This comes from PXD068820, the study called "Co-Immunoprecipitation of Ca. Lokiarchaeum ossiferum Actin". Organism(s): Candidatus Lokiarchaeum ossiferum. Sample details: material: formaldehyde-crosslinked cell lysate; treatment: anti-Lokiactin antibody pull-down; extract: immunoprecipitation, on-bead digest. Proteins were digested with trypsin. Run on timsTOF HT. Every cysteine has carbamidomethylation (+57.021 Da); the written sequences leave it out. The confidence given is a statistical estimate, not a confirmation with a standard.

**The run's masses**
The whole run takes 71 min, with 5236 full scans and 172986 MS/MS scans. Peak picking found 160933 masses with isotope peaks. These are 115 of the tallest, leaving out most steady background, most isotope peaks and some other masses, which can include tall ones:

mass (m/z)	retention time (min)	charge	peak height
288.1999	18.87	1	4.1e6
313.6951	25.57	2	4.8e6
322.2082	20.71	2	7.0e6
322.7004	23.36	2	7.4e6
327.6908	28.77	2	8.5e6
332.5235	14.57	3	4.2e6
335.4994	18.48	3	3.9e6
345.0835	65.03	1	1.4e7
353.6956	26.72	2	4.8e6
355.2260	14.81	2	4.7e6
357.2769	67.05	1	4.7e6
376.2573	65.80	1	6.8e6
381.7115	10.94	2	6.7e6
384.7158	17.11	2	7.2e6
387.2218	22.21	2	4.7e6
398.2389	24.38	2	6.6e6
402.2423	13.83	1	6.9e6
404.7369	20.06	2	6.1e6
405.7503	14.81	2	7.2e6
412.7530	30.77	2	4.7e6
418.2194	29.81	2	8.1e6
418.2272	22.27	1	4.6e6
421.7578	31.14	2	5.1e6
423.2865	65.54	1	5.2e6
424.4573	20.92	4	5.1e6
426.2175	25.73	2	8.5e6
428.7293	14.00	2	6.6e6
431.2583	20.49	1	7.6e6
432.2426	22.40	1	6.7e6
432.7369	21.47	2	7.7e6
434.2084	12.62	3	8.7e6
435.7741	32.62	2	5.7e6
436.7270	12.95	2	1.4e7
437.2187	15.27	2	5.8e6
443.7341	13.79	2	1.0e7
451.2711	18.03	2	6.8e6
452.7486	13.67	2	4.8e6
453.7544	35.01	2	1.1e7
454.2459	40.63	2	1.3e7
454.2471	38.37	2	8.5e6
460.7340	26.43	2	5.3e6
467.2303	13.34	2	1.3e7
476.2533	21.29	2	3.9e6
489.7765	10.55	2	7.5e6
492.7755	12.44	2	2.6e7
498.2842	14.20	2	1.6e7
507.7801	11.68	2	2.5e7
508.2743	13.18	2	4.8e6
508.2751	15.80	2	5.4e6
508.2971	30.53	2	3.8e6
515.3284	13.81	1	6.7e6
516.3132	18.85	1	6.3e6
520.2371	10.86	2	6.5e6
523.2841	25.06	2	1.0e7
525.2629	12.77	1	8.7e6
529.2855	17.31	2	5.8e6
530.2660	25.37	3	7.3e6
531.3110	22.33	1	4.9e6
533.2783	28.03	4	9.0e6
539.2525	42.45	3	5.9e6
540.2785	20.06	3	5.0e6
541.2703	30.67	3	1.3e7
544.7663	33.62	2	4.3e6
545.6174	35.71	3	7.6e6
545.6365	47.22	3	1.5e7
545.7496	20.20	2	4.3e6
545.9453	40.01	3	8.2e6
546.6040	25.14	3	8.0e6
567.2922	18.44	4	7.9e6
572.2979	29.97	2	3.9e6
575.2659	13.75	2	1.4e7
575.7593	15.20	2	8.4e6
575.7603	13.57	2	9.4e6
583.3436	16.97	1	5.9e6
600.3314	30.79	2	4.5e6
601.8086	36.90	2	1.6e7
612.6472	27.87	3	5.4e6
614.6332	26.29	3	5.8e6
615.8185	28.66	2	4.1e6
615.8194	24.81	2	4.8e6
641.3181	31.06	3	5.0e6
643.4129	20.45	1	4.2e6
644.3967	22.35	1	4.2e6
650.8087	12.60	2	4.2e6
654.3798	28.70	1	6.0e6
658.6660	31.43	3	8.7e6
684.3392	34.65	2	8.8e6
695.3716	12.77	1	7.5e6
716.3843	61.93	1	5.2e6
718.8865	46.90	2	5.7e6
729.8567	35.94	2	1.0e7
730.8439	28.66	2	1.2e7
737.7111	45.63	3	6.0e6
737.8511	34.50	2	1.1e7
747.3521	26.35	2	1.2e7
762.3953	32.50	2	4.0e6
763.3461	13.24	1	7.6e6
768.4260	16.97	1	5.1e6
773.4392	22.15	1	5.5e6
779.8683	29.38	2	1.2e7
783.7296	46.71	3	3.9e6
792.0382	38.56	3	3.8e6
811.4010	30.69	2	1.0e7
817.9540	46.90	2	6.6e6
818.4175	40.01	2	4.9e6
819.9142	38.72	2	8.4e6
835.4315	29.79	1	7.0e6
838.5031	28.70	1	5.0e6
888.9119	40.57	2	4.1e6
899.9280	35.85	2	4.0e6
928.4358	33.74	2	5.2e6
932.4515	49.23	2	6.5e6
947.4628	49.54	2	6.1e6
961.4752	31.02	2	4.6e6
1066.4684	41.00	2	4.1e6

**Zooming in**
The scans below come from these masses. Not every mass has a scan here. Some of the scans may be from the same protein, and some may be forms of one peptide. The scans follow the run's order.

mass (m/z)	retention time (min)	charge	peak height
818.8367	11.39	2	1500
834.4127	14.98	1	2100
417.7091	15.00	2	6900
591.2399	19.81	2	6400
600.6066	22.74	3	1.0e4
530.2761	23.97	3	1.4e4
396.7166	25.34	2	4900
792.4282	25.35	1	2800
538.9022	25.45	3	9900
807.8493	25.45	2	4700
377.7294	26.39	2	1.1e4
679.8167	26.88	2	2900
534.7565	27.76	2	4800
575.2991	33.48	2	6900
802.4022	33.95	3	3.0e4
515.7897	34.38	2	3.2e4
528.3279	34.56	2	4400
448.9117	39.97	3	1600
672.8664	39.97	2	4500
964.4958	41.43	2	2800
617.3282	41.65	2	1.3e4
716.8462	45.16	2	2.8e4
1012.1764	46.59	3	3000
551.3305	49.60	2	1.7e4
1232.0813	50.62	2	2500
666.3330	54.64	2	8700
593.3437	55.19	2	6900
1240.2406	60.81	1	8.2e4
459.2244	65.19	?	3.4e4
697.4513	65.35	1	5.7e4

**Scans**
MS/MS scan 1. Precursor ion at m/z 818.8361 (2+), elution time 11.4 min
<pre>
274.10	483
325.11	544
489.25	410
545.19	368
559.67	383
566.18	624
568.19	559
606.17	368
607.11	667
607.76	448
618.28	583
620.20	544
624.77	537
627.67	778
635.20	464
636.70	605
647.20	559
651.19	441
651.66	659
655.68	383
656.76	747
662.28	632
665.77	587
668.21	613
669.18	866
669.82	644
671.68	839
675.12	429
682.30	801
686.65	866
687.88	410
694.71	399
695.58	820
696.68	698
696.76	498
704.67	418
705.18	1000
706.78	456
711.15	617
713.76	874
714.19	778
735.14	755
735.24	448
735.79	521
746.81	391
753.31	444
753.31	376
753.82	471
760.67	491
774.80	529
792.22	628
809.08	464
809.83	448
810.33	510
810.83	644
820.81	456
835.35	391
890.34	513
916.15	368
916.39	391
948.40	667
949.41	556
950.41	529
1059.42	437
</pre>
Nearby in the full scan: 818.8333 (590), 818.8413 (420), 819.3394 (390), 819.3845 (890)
Peak identities: 489.25: y4, 618.28: y5, 948.40: y8, 682.30: y12 2+, 746.81: y13 2+, 274.10: b3, 890.34: b9, 809.83: p-H2O 2+, 810.33: p-NH3 2+
Interpretation: SGESNDVNSEENNKN
Confidence: probable
Other possibilities: none close
From: Rad50/SbcC-type AAA domain-containing protein (NEF87_000224, A0ABY6HMY2)

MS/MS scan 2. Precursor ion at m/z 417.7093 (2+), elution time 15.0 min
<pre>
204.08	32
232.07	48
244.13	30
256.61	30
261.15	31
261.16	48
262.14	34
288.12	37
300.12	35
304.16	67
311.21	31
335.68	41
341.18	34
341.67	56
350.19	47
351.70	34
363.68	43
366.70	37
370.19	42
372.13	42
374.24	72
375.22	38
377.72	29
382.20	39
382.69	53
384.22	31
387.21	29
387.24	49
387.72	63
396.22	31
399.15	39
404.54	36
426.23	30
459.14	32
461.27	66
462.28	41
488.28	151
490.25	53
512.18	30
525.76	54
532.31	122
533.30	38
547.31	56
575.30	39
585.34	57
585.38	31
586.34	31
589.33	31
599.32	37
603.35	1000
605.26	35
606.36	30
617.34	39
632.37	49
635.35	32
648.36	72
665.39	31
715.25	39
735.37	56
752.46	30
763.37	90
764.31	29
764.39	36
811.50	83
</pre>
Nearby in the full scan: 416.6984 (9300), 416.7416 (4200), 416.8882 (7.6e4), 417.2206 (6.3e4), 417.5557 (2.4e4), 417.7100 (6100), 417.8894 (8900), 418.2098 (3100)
Peak identities: 261.16: y3, 374.24: y4, 461.27: y5, 532.31: y6, 603.35: y7, 763.37: y8, 382.20: y8 2+, 244.13: y3-NH3, 585.34: y7-H2O, 204.08: a2
Interpretation: ACAASIGGK
Confidence: secure
Other possibilities: none close
From: SDR family oxidoreductase (NEF87_001311, A0ABY6HND7)

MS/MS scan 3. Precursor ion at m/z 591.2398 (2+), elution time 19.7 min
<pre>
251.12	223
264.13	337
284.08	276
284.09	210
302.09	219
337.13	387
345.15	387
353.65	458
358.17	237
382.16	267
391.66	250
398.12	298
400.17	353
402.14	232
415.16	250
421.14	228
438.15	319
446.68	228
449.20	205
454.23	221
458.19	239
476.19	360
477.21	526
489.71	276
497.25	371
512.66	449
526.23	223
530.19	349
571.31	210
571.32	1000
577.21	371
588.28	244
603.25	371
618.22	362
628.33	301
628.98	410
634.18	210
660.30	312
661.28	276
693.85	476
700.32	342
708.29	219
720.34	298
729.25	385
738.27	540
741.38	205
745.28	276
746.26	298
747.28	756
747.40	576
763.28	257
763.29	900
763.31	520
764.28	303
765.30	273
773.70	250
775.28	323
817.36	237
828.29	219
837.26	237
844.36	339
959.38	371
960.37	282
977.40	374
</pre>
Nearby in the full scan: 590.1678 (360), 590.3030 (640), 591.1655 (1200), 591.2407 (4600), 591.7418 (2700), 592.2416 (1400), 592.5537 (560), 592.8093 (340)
Peak identities: no ion series assigned
Interpretation: no peptide assigned

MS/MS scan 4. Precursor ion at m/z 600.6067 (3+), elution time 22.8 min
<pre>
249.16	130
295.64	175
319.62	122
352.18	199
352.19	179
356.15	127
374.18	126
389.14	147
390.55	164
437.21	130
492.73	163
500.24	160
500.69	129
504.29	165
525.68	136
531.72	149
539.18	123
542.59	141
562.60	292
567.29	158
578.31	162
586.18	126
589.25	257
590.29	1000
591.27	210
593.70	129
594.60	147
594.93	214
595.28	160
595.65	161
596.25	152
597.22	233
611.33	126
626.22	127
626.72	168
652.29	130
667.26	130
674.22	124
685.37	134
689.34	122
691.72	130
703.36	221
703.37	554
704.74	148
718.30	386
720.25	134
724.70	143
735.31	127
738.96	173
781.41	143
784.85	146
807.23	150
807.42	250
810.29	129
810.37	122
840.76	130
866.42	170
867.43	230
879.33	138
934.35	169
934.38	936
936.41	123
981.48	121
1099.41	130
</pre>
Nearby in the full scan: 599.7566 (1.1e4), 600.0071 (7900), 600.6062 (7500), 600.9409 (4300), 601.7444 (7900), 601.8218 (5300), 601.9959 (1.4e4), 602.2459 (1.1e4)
Peak identities: 590.29: y5, 295.64: y5 2+, 703.37: y6, 352.19: y6 2+, 866.42: y7, 981.48: y8, 589.25: b5, 718.30: b6, 934.38: b8, 685.37: y6-H2O, 356.15: b3-NH3, 594.60: p-H2O 3+, 594.93: p-NH3 3+
Interpretation: DRTSEETDYIDDRGK
Confidence: probable
Other possibilities: none close
From: SDR family oxidoreductase (NEF87_001311, A0ABY6HND7)

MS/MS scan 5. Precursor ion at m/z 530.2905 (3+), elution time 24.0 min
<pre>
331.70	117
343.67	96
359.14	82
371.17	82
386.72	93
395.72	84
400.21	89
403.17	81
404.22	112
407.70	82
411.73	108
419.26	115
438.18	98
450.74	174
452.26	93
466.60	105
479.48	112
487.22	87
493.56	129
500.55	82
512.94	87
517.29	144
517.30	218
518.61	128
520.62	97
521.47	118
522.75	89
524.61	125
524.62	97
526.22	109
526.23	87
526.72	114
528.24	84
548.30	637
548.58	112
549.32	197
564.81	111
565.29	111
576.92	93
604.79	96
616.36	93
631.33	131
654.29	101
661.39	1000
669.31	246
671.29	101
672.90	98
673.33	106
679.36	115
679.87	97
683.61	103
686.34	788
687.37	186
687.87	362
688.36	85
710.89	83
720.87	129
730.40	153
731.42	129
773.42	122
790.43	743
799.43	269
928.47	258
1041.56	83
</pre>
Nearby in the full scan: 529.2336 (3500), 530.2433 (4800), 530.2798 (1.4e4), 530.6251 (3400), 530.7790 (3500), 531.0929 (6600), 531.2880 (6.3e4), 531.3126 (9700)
Peak identities: 419.26: y4, 548.30: y5, 661.39: y6, 790.43: y7, 395.72: y7 2+, 452.26: y8 2+, 687.37: y12 2+, 686.34: b6, 343.67: b6 2+, 799.43: b7, 400.21: b7 2+, 928.47: b8, 1041.56: b9, 386.72: y7-H2O 2+, 564.81: y10-NH3 2+, 669.31: b6-NH3, 524.62: p-NH3 3+
Interpretation: SKIDQNLEIESGKK
Confidence: probable
Other possibilities: none close
From: UDP-N-acetylglucosamine 2-epimerase (NEF87_004311, A0ABY6HWX1)

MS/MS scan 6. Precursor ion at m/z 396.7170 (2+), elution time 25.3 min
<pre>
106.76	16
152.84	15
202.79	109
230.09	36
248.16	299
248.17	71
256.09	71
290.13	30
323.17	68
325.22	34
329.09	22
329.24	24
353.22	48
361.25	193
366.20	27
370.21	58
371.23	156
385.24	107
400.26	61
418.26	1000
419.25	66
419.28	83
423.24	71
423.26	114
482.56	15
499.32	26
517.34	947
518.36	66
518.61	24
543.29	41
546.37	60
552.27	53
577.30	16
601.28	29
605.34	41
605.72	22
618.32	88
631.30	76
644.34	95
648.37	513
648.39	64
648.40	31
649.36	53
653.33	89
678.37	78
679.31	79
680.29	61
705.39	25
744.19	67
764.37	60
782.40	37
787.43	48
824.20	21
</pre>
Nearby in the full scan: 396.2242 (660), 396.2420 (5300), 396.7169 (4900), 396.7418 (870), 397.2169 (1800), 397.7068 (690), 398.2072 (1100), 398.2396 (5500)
Peak identities: 248.16: y2, 361.25: y3, 418.26: y4, 517.34: y5, 648.37: y6, 400.26: y4-H2O, 499.32: y5-H2O, 371.23: internal VGLT
Interpretation: GSMVGLTK
Confidence: secure
Other possibilities: none close
From: SDR family oxidoreductase (NEF87_001311, A0ABY6HND7)

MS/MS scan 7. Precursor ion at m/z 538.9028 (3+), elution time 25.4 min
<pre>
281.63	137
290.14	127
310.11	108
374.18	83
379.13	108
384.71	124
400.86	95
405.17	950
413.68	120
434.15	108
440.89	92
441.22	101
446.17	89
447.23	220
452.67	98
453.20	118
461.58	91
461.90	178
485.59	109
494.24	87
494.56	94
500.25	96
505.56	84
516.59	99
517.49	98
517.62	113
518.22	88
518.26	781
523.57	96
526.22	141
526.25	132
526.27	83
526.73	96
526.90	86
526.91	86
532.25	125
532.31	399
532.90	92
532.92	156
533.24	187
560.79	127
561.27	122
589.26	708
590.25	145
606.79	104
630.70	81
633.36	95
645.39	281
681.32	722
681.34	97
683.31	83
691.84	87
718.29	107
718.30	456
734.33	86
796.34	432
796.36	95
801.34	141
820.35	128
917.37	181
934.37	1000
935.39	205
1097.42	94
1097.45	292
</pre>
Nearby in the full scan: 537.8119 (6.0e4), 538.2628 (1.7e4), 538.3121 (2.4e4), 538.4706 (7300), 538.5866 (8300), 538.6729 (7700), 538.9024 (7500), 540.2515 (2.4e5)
Relative to scan 4, this peptide measures about 185.11 Da lighter. Recurring here: that scan's b5, b6 and b8. Shifted by that mass: scan 4's y5 to 405.17 (y3 here), y6 to 518.26 (y4 here), y7 to 681.32 (y5 here).
Peak identities: 290.14: y2, 405.17: y3, 518.26: y4, 681.32: y5, 796.34: y6, 589.26: b5, 718.30: b6, 934.37: b8, 1097.45: b9, 500.25: y4-H2O, 801.34: b7-H2O, 917.37: b8-NH3, 532.90: p-H2O 3+
Interpretation: DRTSEETDYIDDR
Confidence: secure
Other possibilities: none close
From: SDR family oxidoreductase (NEF87_001311, A0ABY6HND7)

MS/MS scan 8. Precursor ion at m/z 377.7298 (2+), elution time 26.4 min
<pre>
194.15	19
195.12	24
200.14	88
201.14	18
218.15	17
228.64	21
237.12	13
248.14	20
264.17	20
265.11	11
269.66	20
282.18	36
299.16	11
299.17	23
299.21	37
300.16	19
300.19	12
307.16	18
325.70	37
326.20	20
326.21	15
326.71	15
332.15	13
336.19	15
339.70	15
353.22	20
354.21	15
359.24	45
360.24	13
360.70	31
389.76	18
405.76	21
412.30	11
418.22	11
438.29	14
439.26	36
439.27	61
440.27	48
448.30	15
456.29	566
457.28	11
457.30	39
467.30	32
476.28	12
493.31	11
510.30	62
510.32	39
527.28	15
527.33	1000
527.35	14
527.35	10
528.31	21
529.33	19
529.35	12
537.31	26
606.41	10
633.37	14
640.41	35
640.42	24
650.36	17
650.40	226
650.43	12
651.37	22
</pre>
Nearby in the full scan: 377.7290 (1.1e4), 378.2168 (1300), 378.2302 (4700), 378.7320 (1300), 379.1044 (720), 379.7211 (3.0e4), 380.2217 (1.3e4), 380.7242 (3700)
Peak identities: 359.24: y3, 456.29: y4, 527.33: y5, 264.17: y5 2+, 640.41: y6, 299.17: b3, 510.30: y5-NH3, 200.14: a2, 353.22: internal APLA
Interpretation: NIAPLAR
Confidence: probable
Other possibilities: none close
From: SDR family oxidoreductase (NEF87_001311, A0ABY6HND7)

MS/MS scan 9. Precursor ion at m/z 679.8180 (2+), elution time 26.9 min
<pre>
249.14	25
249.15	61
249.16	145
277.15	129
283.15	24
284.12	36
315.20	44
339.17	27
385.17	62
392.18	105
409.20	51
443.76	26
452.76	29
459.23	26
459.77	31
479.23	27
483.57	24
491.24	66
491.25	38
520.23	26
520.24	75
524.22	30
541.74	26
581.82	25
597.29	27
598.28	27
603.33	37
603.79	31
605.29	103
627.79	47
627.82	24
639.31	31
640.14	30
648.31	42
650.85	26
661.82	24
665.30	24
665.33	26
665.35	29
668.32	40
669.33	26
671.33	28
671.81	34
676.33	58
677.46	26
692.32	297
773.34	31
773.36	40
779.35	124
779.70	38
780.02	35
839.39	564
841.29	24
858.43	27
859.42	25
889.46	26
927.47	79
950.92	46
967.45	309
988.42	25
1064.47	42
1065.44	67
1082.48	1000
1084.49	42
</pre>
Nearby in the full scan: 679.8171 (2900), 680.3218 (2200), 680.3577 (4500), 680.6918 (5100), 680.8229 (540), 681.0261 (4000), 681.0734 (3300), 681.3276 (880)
Peak identities: 491.24: y5, 605.29: y6, 692.32: y7, 839.39: y8, 967.45: y9, 1082.48: y10, 541.74: y10 2+, 598.28: y11 2+, 277.15: b2, 392.18: b3, 520.24: b4, 1064.47: y10-H2O, 1065.44: y10-NH3, 249.16: a2
Interpretation: YIDQFSNSGEAK
Confidence: secure
Other possibilities: none close
From: PAC2 family protein (NEF87_002669, A0ABY6HV02)

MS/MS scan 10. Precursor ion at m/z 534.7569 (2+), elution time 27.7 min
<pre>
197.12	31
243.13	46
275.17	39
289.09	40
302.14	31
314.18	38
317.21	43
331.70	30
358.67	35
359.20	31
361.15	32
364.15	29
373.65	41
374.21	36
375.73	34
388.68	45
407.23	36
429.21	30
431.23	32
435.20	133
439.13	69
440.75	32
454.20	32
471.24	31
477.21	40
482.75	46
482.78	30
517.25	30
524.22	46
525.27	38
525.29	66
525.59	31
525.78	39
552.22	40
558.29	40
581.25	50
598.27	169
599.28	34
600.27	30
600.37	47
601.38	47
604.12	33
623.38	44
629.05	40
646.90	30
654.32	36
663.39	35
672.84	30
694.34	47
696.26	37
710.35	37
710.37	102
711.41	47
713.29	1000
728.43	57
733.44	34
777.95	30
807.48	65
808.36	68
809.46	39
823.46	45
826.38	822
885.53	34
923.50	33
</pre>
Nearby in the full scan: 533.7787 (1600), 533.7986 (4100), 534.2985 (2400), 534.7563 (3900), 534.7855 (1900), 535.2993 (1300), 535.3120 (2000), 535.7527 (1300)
Peak identities: 275.17: y2, 435.20: y3, 598.27: y4, 713.29: y5, 826.38: y6, 243.13: b2, 471.24: b4, 581.25: y4-NH3, 696.26: y5-NH3, 808.36: y6-H2O, 289.09: internal CQ, 439.13: internal DYC
Interpretation: EIIDYCQK
Confidence: secure
Other possibilities: none close
From: Uncharacterized protein (NEF87_000728, A0ABY6HLQ2)

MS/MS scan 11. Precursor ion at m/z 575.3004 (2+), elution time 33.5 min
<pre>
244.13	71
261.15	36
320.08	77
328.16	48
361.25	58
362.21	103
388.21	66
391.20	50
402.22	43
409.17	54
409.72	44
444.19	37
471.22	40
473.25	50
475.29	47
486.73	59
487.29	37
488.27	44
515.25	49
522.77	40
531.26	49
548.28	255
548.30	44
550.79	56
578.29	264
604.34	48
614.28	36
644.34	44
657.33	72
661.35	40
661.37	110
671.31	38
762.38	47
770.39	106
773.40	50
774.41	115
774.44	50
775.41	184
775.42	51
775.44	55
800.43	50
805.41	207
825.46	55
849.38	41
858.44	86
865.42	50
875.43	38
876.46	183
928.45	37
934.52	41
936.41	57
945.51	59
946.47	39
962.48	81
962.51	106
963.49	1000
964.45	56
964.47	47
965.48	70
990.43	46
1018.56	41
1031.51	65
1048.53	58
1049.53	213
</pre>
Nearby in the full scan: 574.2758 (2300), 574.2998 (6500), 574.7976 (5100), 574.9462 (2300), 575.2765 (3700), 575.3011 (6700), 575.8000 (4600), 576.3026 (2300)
Peak identities: 261.15: y2, 362.21: y3, 548.28: y4, 661.37: y5, 775.41: y6, 388.21: y6 2+, 876.46: y7, 963.49: y8, 531.26: y4-NH3, 644.34: y5-NH3, 858.44: y7-H2O, 946.47: y8-NH3, 522.77: y9-H2O 2+, 471.22: b5-H2O, 770.39: b7-H2O
Interpretation: SVSTNLWTNK
Confidence: secure
Other possibilities: none close
From: UDP-N-acetylglucosamine 2-epimerase (NEF87_004311, A0ABY6HWX1)

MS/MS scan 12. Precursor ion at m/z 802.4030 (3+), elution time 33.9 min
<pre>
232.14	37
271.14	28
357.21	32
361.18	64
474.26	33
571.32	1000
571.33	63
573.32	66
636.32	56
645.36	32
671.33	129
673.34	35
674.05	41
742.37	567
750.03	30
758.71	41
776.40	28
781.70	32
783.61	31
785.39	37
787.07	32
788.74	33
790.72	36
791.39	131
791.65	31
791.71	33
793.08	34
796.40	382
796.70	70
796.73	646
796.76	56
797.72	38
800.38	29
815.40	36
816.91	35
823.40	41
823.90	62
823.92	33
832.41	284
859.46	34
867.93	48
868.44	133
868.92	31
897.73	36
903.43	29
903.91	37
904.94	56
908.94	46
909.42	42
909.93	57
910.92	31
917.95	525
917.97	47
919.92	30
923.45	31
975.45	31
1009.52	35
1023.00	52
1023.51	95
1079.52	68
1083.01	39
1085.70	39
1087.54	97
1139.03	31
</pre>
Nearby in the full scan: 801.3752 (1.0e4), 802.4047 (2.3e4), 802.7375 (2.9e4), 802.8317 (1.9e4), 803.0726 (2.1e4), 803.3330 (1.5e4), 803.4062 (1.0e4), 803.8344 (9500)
Peak identities: no ion series assigned
Interpretation: not identified

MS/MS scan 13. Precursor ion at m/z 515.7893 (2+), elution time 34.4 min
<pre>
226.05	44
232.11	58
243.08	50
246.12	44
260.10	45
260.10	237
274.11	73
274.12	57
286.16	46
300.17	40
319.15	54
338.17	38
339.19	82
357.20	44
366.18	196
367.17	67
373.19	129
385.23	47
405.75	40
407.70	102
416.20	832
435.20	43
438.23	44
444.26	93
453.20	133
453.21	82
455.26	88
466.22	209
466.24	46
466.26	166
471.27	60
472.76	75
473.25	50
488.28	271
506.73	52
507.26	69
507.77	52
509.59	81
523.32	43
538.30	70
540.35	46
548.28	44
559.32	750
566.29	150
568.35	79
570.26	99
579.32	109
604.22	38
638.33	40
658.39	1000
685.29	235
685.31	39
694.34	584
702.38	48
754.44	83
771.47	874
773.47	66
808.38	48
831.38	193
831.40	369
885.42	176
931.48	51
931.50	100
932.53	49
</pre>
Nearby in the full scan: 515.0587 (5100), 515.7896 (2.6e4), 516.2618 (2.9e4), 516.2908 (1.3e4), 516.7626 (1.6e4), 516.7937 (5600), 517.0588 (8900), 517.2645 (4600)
Peak identities: 488.28: y5, 559.32: y6, 658.39: y7, 771.47: y8, 931.50: y9, 466.26: y9 2+, 260.10: b2, 373.19: b3, 754.44: y8-NH3, 232.11: a2
Interpretation: VCLVAGNLGK
Confidence: secure
Other possibilities: none close
From: SDR family oxidoreductase (NEF87_001311, A0ABY6HND7)

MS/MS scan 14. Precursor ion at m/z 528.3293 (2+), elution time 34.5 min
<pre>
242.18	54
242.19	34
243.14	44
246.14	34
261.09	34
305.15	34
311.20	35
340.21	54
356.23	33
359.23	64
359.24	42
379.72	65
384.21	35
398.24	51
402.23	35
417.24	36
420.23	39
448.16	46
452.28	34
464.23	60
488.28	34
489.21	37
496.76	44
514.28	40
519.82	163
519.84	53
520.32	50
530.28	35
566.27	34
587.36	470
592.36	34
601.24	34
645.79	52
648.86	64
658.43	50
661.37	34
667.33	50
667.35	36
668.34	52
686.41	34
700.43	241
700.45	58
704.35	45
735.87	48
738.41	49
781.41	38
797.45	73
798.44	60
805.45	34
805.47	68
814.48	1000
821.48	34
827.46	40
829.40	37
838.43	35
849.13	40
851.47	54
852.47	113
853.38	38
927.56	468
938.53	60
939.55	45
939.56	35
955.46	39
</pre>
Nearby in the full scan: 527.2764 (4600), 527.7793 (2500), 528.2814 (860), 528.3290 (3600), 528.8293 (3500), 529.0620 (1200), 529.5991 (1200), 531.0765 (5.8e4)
Peak identities: 359.24: y3, 488.28: y4, 587.36: y5, 700.43: y6, 814.48: y7, 927.56: y8, 242.18: b2, 356.23: b3, 797.45: y7-NH3, 452.28: b4-NH3, 340.21: b6-H2O 2+, 519.82: p-NH3 2+
Interpretation: KLNIVEIAR
Confidence: secure
Other possibilities: none close
From: Large ribosomal subunit protein eL32 (NEF87_003551, A0ABY6HXH2)

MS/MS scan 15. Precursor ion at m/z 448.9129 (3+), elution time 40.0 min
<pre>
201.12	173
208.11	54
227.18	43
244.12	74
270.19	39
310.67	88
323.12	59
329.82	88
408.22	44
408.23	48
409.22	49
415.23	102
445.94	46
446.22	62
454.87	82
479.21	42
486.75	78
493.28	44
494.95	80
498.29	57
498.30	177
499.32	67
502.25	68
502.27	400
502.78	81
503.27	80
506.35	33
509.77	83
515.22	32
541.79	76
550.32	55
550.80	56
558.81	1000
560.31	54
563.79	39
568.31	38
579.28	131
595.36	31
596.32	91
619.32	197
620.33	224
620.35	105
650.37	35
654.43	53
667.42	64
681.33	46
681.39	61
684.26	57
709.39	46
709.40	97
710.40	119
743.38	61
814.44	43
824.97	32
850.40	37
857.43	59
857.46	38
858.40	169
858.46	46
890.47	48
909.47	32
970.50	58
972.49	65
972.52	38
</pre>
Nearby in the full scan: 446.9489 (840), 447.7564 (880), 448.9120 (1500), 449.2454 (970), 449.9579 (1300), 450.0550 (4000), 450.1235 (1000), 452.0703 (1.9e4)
Peak identities: 408.23: y3, 619.32: y5, 502.27: y8 2+, 558.81: y9 2+, 244.12: y2-NH3, 709.39: b6-NH3, 201.12: a2, 498.30: internal LLRD
Interpretation: DLLLRDPNFNK
Confidence: probable
Other possibilities: none close
From: Uncharacterized protein (NEF87_005006, A0ABY6I1P3)

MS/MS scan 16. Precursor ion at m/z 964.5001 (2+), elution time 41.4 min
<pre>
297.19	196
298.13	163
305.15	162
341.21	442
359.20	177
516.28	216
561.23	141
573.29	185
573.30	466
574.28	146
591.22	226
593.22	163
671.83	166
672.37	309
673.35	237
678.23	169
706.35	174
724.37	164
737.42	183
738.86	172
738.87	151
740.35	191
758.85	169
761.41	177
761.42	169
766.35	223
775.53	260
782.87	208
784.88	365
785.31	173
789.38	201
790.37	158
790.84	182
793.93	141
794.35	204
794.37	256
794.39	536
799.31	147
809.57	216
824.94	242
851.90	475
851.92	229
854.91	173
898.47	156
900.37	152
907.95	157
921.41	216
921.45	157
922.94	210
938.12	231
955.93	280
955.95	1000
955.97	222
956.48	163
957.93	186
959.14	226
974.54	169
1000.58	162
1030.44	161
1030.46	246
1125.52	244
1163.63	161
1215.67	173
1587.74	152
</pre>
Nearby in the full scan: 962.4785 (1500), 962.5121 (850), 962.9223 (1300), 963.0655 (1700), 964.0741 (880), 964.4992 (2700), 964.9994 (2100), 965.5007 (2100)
Peak identities: 516.28: y6, 573.30: y7, 672.37: y8, 1215.67: y13, 1587.74: y16, 794.39: y16 2+, 907.95: y18 2+, 341.21: b3, 1030.46: b9, 1125.52: b10-H2O, 955.97: p-NH3 2+
Interpretation: IINPDCESTIIVGPSGAGK
Confidence: probable
Other possibilities: none close
From: Rad50/SbcC-type AAA domain-containing protein (NEF87_000224, A0ABY6HMY2)

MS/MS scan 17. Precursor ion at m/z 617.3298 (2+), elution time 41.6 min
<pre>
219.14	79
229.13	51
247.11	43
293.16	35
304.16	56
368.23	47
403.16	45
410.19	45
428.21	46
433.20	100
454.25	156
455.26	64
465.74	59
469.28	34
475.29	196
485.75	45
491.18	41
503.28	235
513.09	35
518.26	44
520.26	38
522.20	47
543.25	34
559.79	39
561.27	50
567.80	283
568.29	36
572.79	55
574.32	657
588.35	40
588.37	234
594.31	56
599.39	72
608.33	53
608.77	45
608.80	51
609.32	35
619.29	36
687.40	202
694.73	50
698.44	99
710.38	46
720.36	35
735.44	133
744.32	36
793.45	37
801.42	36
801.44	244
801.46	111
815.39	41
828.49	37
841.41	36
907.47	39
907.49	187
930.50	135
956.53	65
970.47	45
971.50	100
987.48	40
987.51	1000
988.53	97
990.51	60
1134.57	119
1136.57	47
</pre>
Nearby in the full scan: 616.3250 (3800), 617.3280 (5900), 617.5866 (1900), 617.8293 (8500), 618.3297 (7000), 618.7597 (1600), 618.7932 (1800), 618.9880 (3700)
Peak identities: 503.28: y4, 574.32: y5, 687.40: y6, 801.44: y7, 930.50: y8, 465.74: y8 2+, 987.51: y9, 1134.57: y10, 567.80: y10 2+, 433.20: b4, 970.47: y9-NH3, 485.75: y9-NH3 2+, 229.13: b2-H2O, 608.33: p-H2O 2+, 428.21: internal ENIA
Interpretation: VFGENIAENLK
Confidence: secure
Other possibilities: none close
From: Uncharacterized protein (NEF87_005006, A0ABY6I1P3)

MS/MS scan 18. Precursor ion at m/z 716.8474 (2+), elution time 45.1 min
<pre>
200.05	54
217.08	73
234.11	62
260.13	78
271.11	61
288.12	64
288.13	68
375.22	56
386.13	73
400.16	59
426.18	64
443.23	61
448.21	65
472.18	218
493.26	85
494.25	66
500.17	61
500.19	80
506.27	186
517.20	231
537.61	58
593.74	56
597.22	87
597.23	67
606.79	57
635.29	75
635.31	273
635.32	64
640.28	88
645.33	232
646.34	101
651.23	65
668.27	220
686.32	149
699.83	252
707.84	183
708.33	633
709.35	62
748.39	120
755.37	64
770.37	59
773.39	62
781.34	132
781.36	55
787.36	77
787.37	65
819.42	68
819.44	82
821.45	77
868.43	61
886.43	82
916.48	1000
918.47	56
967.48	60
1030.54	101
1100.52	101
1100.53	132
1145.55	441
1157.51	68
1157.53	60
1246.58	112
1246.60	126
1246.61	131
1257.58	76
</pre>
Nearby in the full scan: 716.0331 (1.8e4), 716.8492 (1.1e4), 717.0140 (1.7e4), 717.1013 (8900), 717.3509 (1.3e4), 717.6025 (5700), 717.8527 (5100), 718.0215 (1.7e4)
Peak identities: 375.22: y3, 506.27: y4, 635.31: y5, 748.39: y6, 819.42: y7, 916.48: y8, 1030.54: y9, 1145.55: y10, 1246.60: y11, 288.13: b2, 517.20: b4, 1157.53: b10, 500.17: b4-NH3, 597.23: b5-NH3, 668.27: b6-NH3, 781.36: b7-NH3, 707.84: p-H2O 2+, 708.33: p-NH3 2+
Interpretation: WTDNPALEMVEK
Confidence: secure
Other possibilities: none close
From: SDR family oxidoreductase (NEF87_001311, A0ABY6HND7)

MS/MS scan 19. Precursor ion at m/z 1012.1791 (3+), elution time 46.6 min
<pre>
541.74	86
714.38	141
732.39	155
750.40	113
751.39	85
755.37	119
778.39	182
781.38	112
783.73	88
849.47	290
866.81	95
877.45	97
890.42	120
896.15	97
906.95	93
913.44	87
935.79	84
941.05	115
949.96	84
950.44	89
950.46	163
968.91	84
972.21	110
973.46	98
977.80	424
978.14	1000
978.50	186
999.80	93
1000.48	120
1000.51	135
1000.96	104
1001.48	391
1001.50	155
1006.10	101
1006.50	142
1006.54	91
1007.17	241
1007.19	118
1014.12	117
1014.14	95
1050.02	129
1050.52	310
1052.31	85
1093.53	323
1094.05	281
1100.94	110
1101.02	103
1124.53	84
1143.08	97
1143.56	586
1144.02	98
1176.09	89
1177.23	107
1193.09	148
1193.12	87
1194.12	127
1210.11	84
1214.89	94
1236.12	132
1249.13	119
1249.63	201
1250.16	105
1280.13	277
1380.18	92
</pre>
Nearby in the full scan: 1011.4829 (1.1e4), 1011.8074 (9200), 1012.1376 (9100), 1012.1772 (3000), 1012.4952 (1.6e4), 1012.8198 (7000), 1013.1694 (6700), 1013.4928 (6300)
Peak identities: 755.37: y14 2+, 949.96: y18 2+, 1000.48: y19 2+, 1050.02: y20 2+, 1093.53: y21 2+, 1143.08: y22 2+, 1236.12: y24 2+, 750.40: b7, 849.47: b8, 732.39: b7-H2O, 1006.50: p-NH3 3+, 950.46: y18 2+ M+1, 1050.52: y20 2+ M+1
Interpretation: LYSLSSVVSVTSSSQPVTCNVAHPATNTK
Confidence: probable
Other possibilities: none close

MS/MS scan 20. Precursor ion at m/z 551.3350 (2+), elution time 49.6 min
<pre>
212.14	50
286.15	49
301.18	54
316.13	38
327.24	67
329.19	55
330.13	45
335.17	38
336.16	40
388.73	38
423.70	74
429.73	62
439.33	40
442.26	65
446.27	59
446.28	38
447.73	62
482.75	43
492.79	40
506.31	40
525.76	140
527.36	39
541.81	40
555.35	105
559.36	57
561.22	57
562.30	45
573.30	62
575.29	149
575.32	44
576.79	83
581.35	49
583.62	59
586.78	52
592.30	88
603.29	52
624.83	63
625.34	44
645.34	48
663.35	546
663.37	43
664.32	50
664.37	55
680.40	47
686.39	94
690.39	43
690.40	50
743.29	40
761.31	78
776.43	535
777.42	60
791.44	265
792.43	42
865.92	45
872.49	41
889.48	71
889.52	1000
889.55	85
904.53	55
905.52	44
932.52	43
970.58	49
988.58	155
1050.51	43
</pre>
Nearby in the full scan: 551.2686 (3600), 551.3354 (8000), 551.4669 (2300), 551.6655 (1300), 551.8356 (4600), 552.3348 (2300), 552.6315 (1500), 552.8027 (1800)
Peak identities: 335.17: y3, 562.30: y5, 663.35: y6, 776.43: y7, 388.73: y7 2+, 889.52: y8, 988.58: y9, 439.33: b4, 645.34: y6-H2O, 872.49: y8-NH3, 970.58: y9-H2O, 442.26: internal IITN
Interpretation: IVIITNIMGK
Confidence: secure
Other possibilities: none close
From: SDR family oxidoreductase (NEF87_001311, A0ABY6HND7)
Probably mixed in: VPLTMLISAR/2 at m/z 550.83, with 446.27: y4, 559.36: y5, 690.40: y6, 791.44: y7, 904.53: y8

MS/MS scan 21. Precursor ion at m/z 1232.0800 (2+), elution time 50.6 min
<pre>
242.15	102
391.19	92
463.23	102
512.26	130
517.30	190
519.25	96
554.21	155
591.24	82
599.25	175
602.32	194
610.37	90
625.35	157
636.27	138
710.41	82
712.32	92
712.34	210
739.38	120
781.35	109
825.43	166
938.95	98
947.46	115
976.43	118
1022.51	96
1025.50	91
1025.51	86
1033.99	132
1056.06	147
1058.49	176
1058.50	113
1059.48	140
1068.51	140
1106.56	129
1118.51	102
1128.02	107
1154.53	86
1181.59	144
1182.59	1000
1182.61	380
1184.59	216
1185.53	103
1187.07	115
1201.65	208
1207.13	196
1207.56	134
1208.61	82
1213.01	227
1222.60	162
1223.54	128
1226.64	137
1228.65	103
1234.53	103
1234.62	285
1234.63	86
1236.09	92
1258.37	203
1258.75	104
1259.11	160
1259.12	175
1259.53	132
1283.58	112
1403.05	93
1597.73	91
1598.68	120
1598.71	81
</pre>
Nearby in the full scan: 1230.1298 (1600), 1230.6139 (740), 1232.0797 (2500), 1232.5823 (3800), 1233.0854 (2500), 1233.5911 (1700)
Peak identities: 599.25: y4, 712.34: y5, 825.43: y6, 1025.50: y8, 1154.53: y9, 1597.73: y13, 1058.49: y17 2+, 1181.59: b10
Interpretation: AYINYLQSNNQEEALLEYCK
Confidence: probable
Other possibilities: none close
From: Uncharacterized protein (NEF87_000728, A0ABY6HLQ2)

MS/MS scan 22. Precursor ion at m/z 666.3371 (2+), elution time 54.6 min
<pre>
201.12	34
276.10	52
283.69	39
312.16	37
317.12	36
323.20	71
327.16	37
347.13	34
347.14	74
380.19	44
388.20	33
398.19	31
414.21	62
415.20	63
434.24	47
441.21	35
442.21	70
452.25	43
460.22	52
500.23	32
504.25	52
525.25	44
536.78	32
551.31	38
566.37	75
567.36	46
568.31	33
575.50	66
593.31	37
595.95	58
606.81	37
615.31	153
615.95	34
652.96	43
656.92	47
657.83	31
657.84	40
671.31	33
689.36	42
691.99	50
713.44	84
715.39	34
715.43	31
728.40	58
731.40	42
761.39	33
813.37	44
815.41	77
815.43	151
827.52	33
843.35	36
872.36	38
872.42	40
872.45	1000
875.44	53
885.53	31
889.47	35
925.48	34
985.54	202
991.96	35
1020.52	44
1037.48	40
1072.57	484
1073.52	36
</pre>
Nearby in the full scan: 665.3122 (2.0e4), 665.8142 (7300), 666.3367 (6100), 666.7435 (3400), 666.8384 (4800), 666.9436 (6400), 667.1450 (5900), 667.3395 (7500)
Peak identities: 452.25: y4, 615.31: y5, 728.40: y6, 815.43: y7, 872.45: y8, 985.54: y9, 1072.57: y10, 536.78: y10 2+, 347.14: b4, 460.22: b5, 434.24: y4-H2O, 593.31: y11-H2O 2+, 442.21: b5-H2O, 657.83: p-NH3 2+, 201.12: internal SL
Interpretation: AGMSLGSIYSAFK
Confidence: secure
Other possibilities: none close
From: SDR family oxidoreductase (NEF87_001311, A0ABY6HND7)

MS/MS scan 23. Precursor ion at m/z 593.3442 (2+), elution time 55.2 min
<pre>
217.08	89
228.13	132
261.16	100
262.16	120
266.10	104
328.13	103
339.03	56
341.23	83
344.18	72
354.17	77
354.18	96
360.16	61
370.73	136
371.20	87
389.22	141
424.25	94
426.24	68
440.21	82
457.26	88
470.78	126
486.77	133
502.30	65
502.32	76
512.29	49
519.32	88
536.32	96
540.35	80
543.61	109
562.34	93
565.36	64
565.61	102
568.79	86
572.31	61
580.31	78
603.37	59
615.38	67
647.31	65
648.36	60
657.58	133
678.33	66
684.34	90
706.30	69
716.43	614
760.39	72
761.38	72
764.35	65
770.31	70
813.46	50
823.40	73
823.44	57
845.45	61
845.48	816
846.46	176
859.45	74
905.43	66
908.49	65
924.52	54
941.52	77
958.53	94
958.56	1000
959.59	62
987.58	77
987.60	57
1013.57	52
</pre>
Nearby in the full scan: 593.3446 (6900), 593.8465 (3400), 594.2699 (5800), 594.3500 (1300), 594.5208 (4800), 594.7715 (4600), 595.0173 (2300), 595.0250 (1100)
Peak identities: 261.16: y2, 389.22: y3, 502.30: y4, 615.38: y5, 716.43: y6, 845.48: y7, 958.56: y8, 536.32: y9 2+, 228.13: b2, 941.52: y8-NH3, 470.78: y8-H2O 2+, 344.18: internal IET, 457.26: internal IIET
Interpretation: NIIETLLQNK
Confidence: secure
Other possibilities: none close
From: UDP-N-acetylglucosamine 2-epimerase (NEF87_004311, A0ABY6HWX1)

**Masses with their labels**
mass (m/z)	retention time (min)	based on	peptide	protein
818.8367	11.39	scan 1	SGESNDVNSEENNKN	Rad50/SbcC-type AAA domain-containing protein (A0ABY6HMY2)
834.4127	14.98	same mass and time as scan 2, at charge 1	ACAASIGGK	SDR family oxidoreductase (A0ABY6HND7)
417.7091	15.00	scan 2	ACAASIGGK	SDR family oxidoreductase (A0ABY6HND7)
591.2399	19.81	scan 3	no label	-
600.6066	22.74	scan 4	DRTSEETDYIDDRGK	SDR family oxidoreductase (A0ABY6HND7)
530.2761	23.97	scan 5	SKIDQNLEIESGKK	UDP-N-acetylglucosamine 2-epimerase (A0ABY6HWX1)
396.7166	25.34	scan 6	GSMVGLTK	SDR family oxidoreductase (A0ABY6HND7)
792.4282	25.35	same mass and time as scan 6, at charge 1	GSMVGLTK	SDR family oxidoreductase (A0ABY6HND7)
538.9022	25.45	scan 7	DRTSEETDYIDDR	SDR family oxidoreductase (A0ABY6HND7)
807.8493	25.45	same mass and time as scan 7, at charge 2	DRTSEETDYIDDR	SDR family oxidoreductase (A0ABY6HND7)
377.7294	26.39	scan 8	NIAPLAR	SDR family oxidoreductase (A0ABY6HND7)
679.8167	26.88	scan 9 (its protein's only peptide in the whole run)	YIDQFSNSGEAK	PAC2 family protein (A0ABY6HV02) (rests on one peptide)
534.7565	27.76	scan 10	EIIDYCQK	Uncharacterized protein (A0ABY6HLQ2)
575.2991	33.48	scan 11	SVSTNLWTNK	UDP-N-acetylglucosamine 2-epimerase (A0ABY6HWX1)
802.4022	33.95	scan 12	no label	-
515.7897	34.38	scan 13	VCLVAGNLGK	SDR family oxidoreductase (A0ABY6HND7)
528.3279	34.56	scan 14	KLNIVEIAR	Large ribosomal subunit protein eL32 (A0ABY6HXH2)
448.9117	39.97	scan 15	DLLLRDPNFNK	Uncharacterized protein (A0ABY6I1P3)
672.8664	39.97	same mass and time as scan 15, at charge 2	DLLLRDPNFNK	Uncharacterized protein (A0ABY6I1P3)
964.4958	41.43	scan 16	IINPDCESTIIVGPSGAGK	Rad50/SbcC-type AAA domain-containing protein (A0ABY6HMY2)
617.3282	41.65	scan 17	VFGENIAENLK	Uncharacterized protein (A0ABY6I1P3)
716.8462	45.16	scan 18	WTDNPALEMVEK	SDR family oxidoreductase (A0ABY6HND7)
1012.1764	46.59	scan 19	LYSLSSVVSVTSSSQPVTCNVAHPATNTK	-
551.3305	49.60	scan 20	IVIITNIMGK	SDR family oxidoreductase (A0ABY6HND7)
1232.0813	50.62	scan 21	AYINYLQSNNQEEALLEYCK	Uncharacterized protein (A0ABY6HLQ2)
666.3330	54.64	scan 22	AGMSLGSIYSAFK	SDR family oxidoreductase (A0ABY6HND7)
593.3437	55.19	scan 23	NIIETLLQNK	UDP-N-acetylglucosamine 2-epimerase (A0ABY6HWX1)
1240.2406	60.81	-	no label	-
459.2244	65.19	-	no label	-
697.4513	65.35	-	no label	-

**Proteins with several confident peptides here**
- Scans 1 and 16: 2 peptides of Rad50/SbcC-type AAA domain-containing protein (NEF87_000224, A0ABY6HMY2). These scans cover residues 63-81 and 666-680 of its 680 residues.
- Scans 2, 4, 6, 7, 8, 13, 18, 20 and 22: 9 peptides of SDR family oxidoreductase (NEF87_001311, A0ABY6HND7). These scans cover residues 7-16, 53-61, 72-86, 93-104, 170-200 and 252-258 of its 285 residues.
- Scans 5, 11 and 23: 3 peptides of UDP-N-acetylglucosamine 2-epimerase (NEF87_004311, A0ABY6HWX1). These scans cover residues 194-207, 227-236 and 336-345 of its 450 residues.
- Scans 10 and 21: 2 peptides of Uncharacterized protein (NEF87_000728, A0ABY6HLQ2). These scans cover residues 143-170 of its 321 residues.
- Scans 15 and 17: 2 peptides of Uncharacterized protein (NEF87_005006, A0ABY6I1P3). These scans cover residues 172-182 and 435-445 of its 705 residues.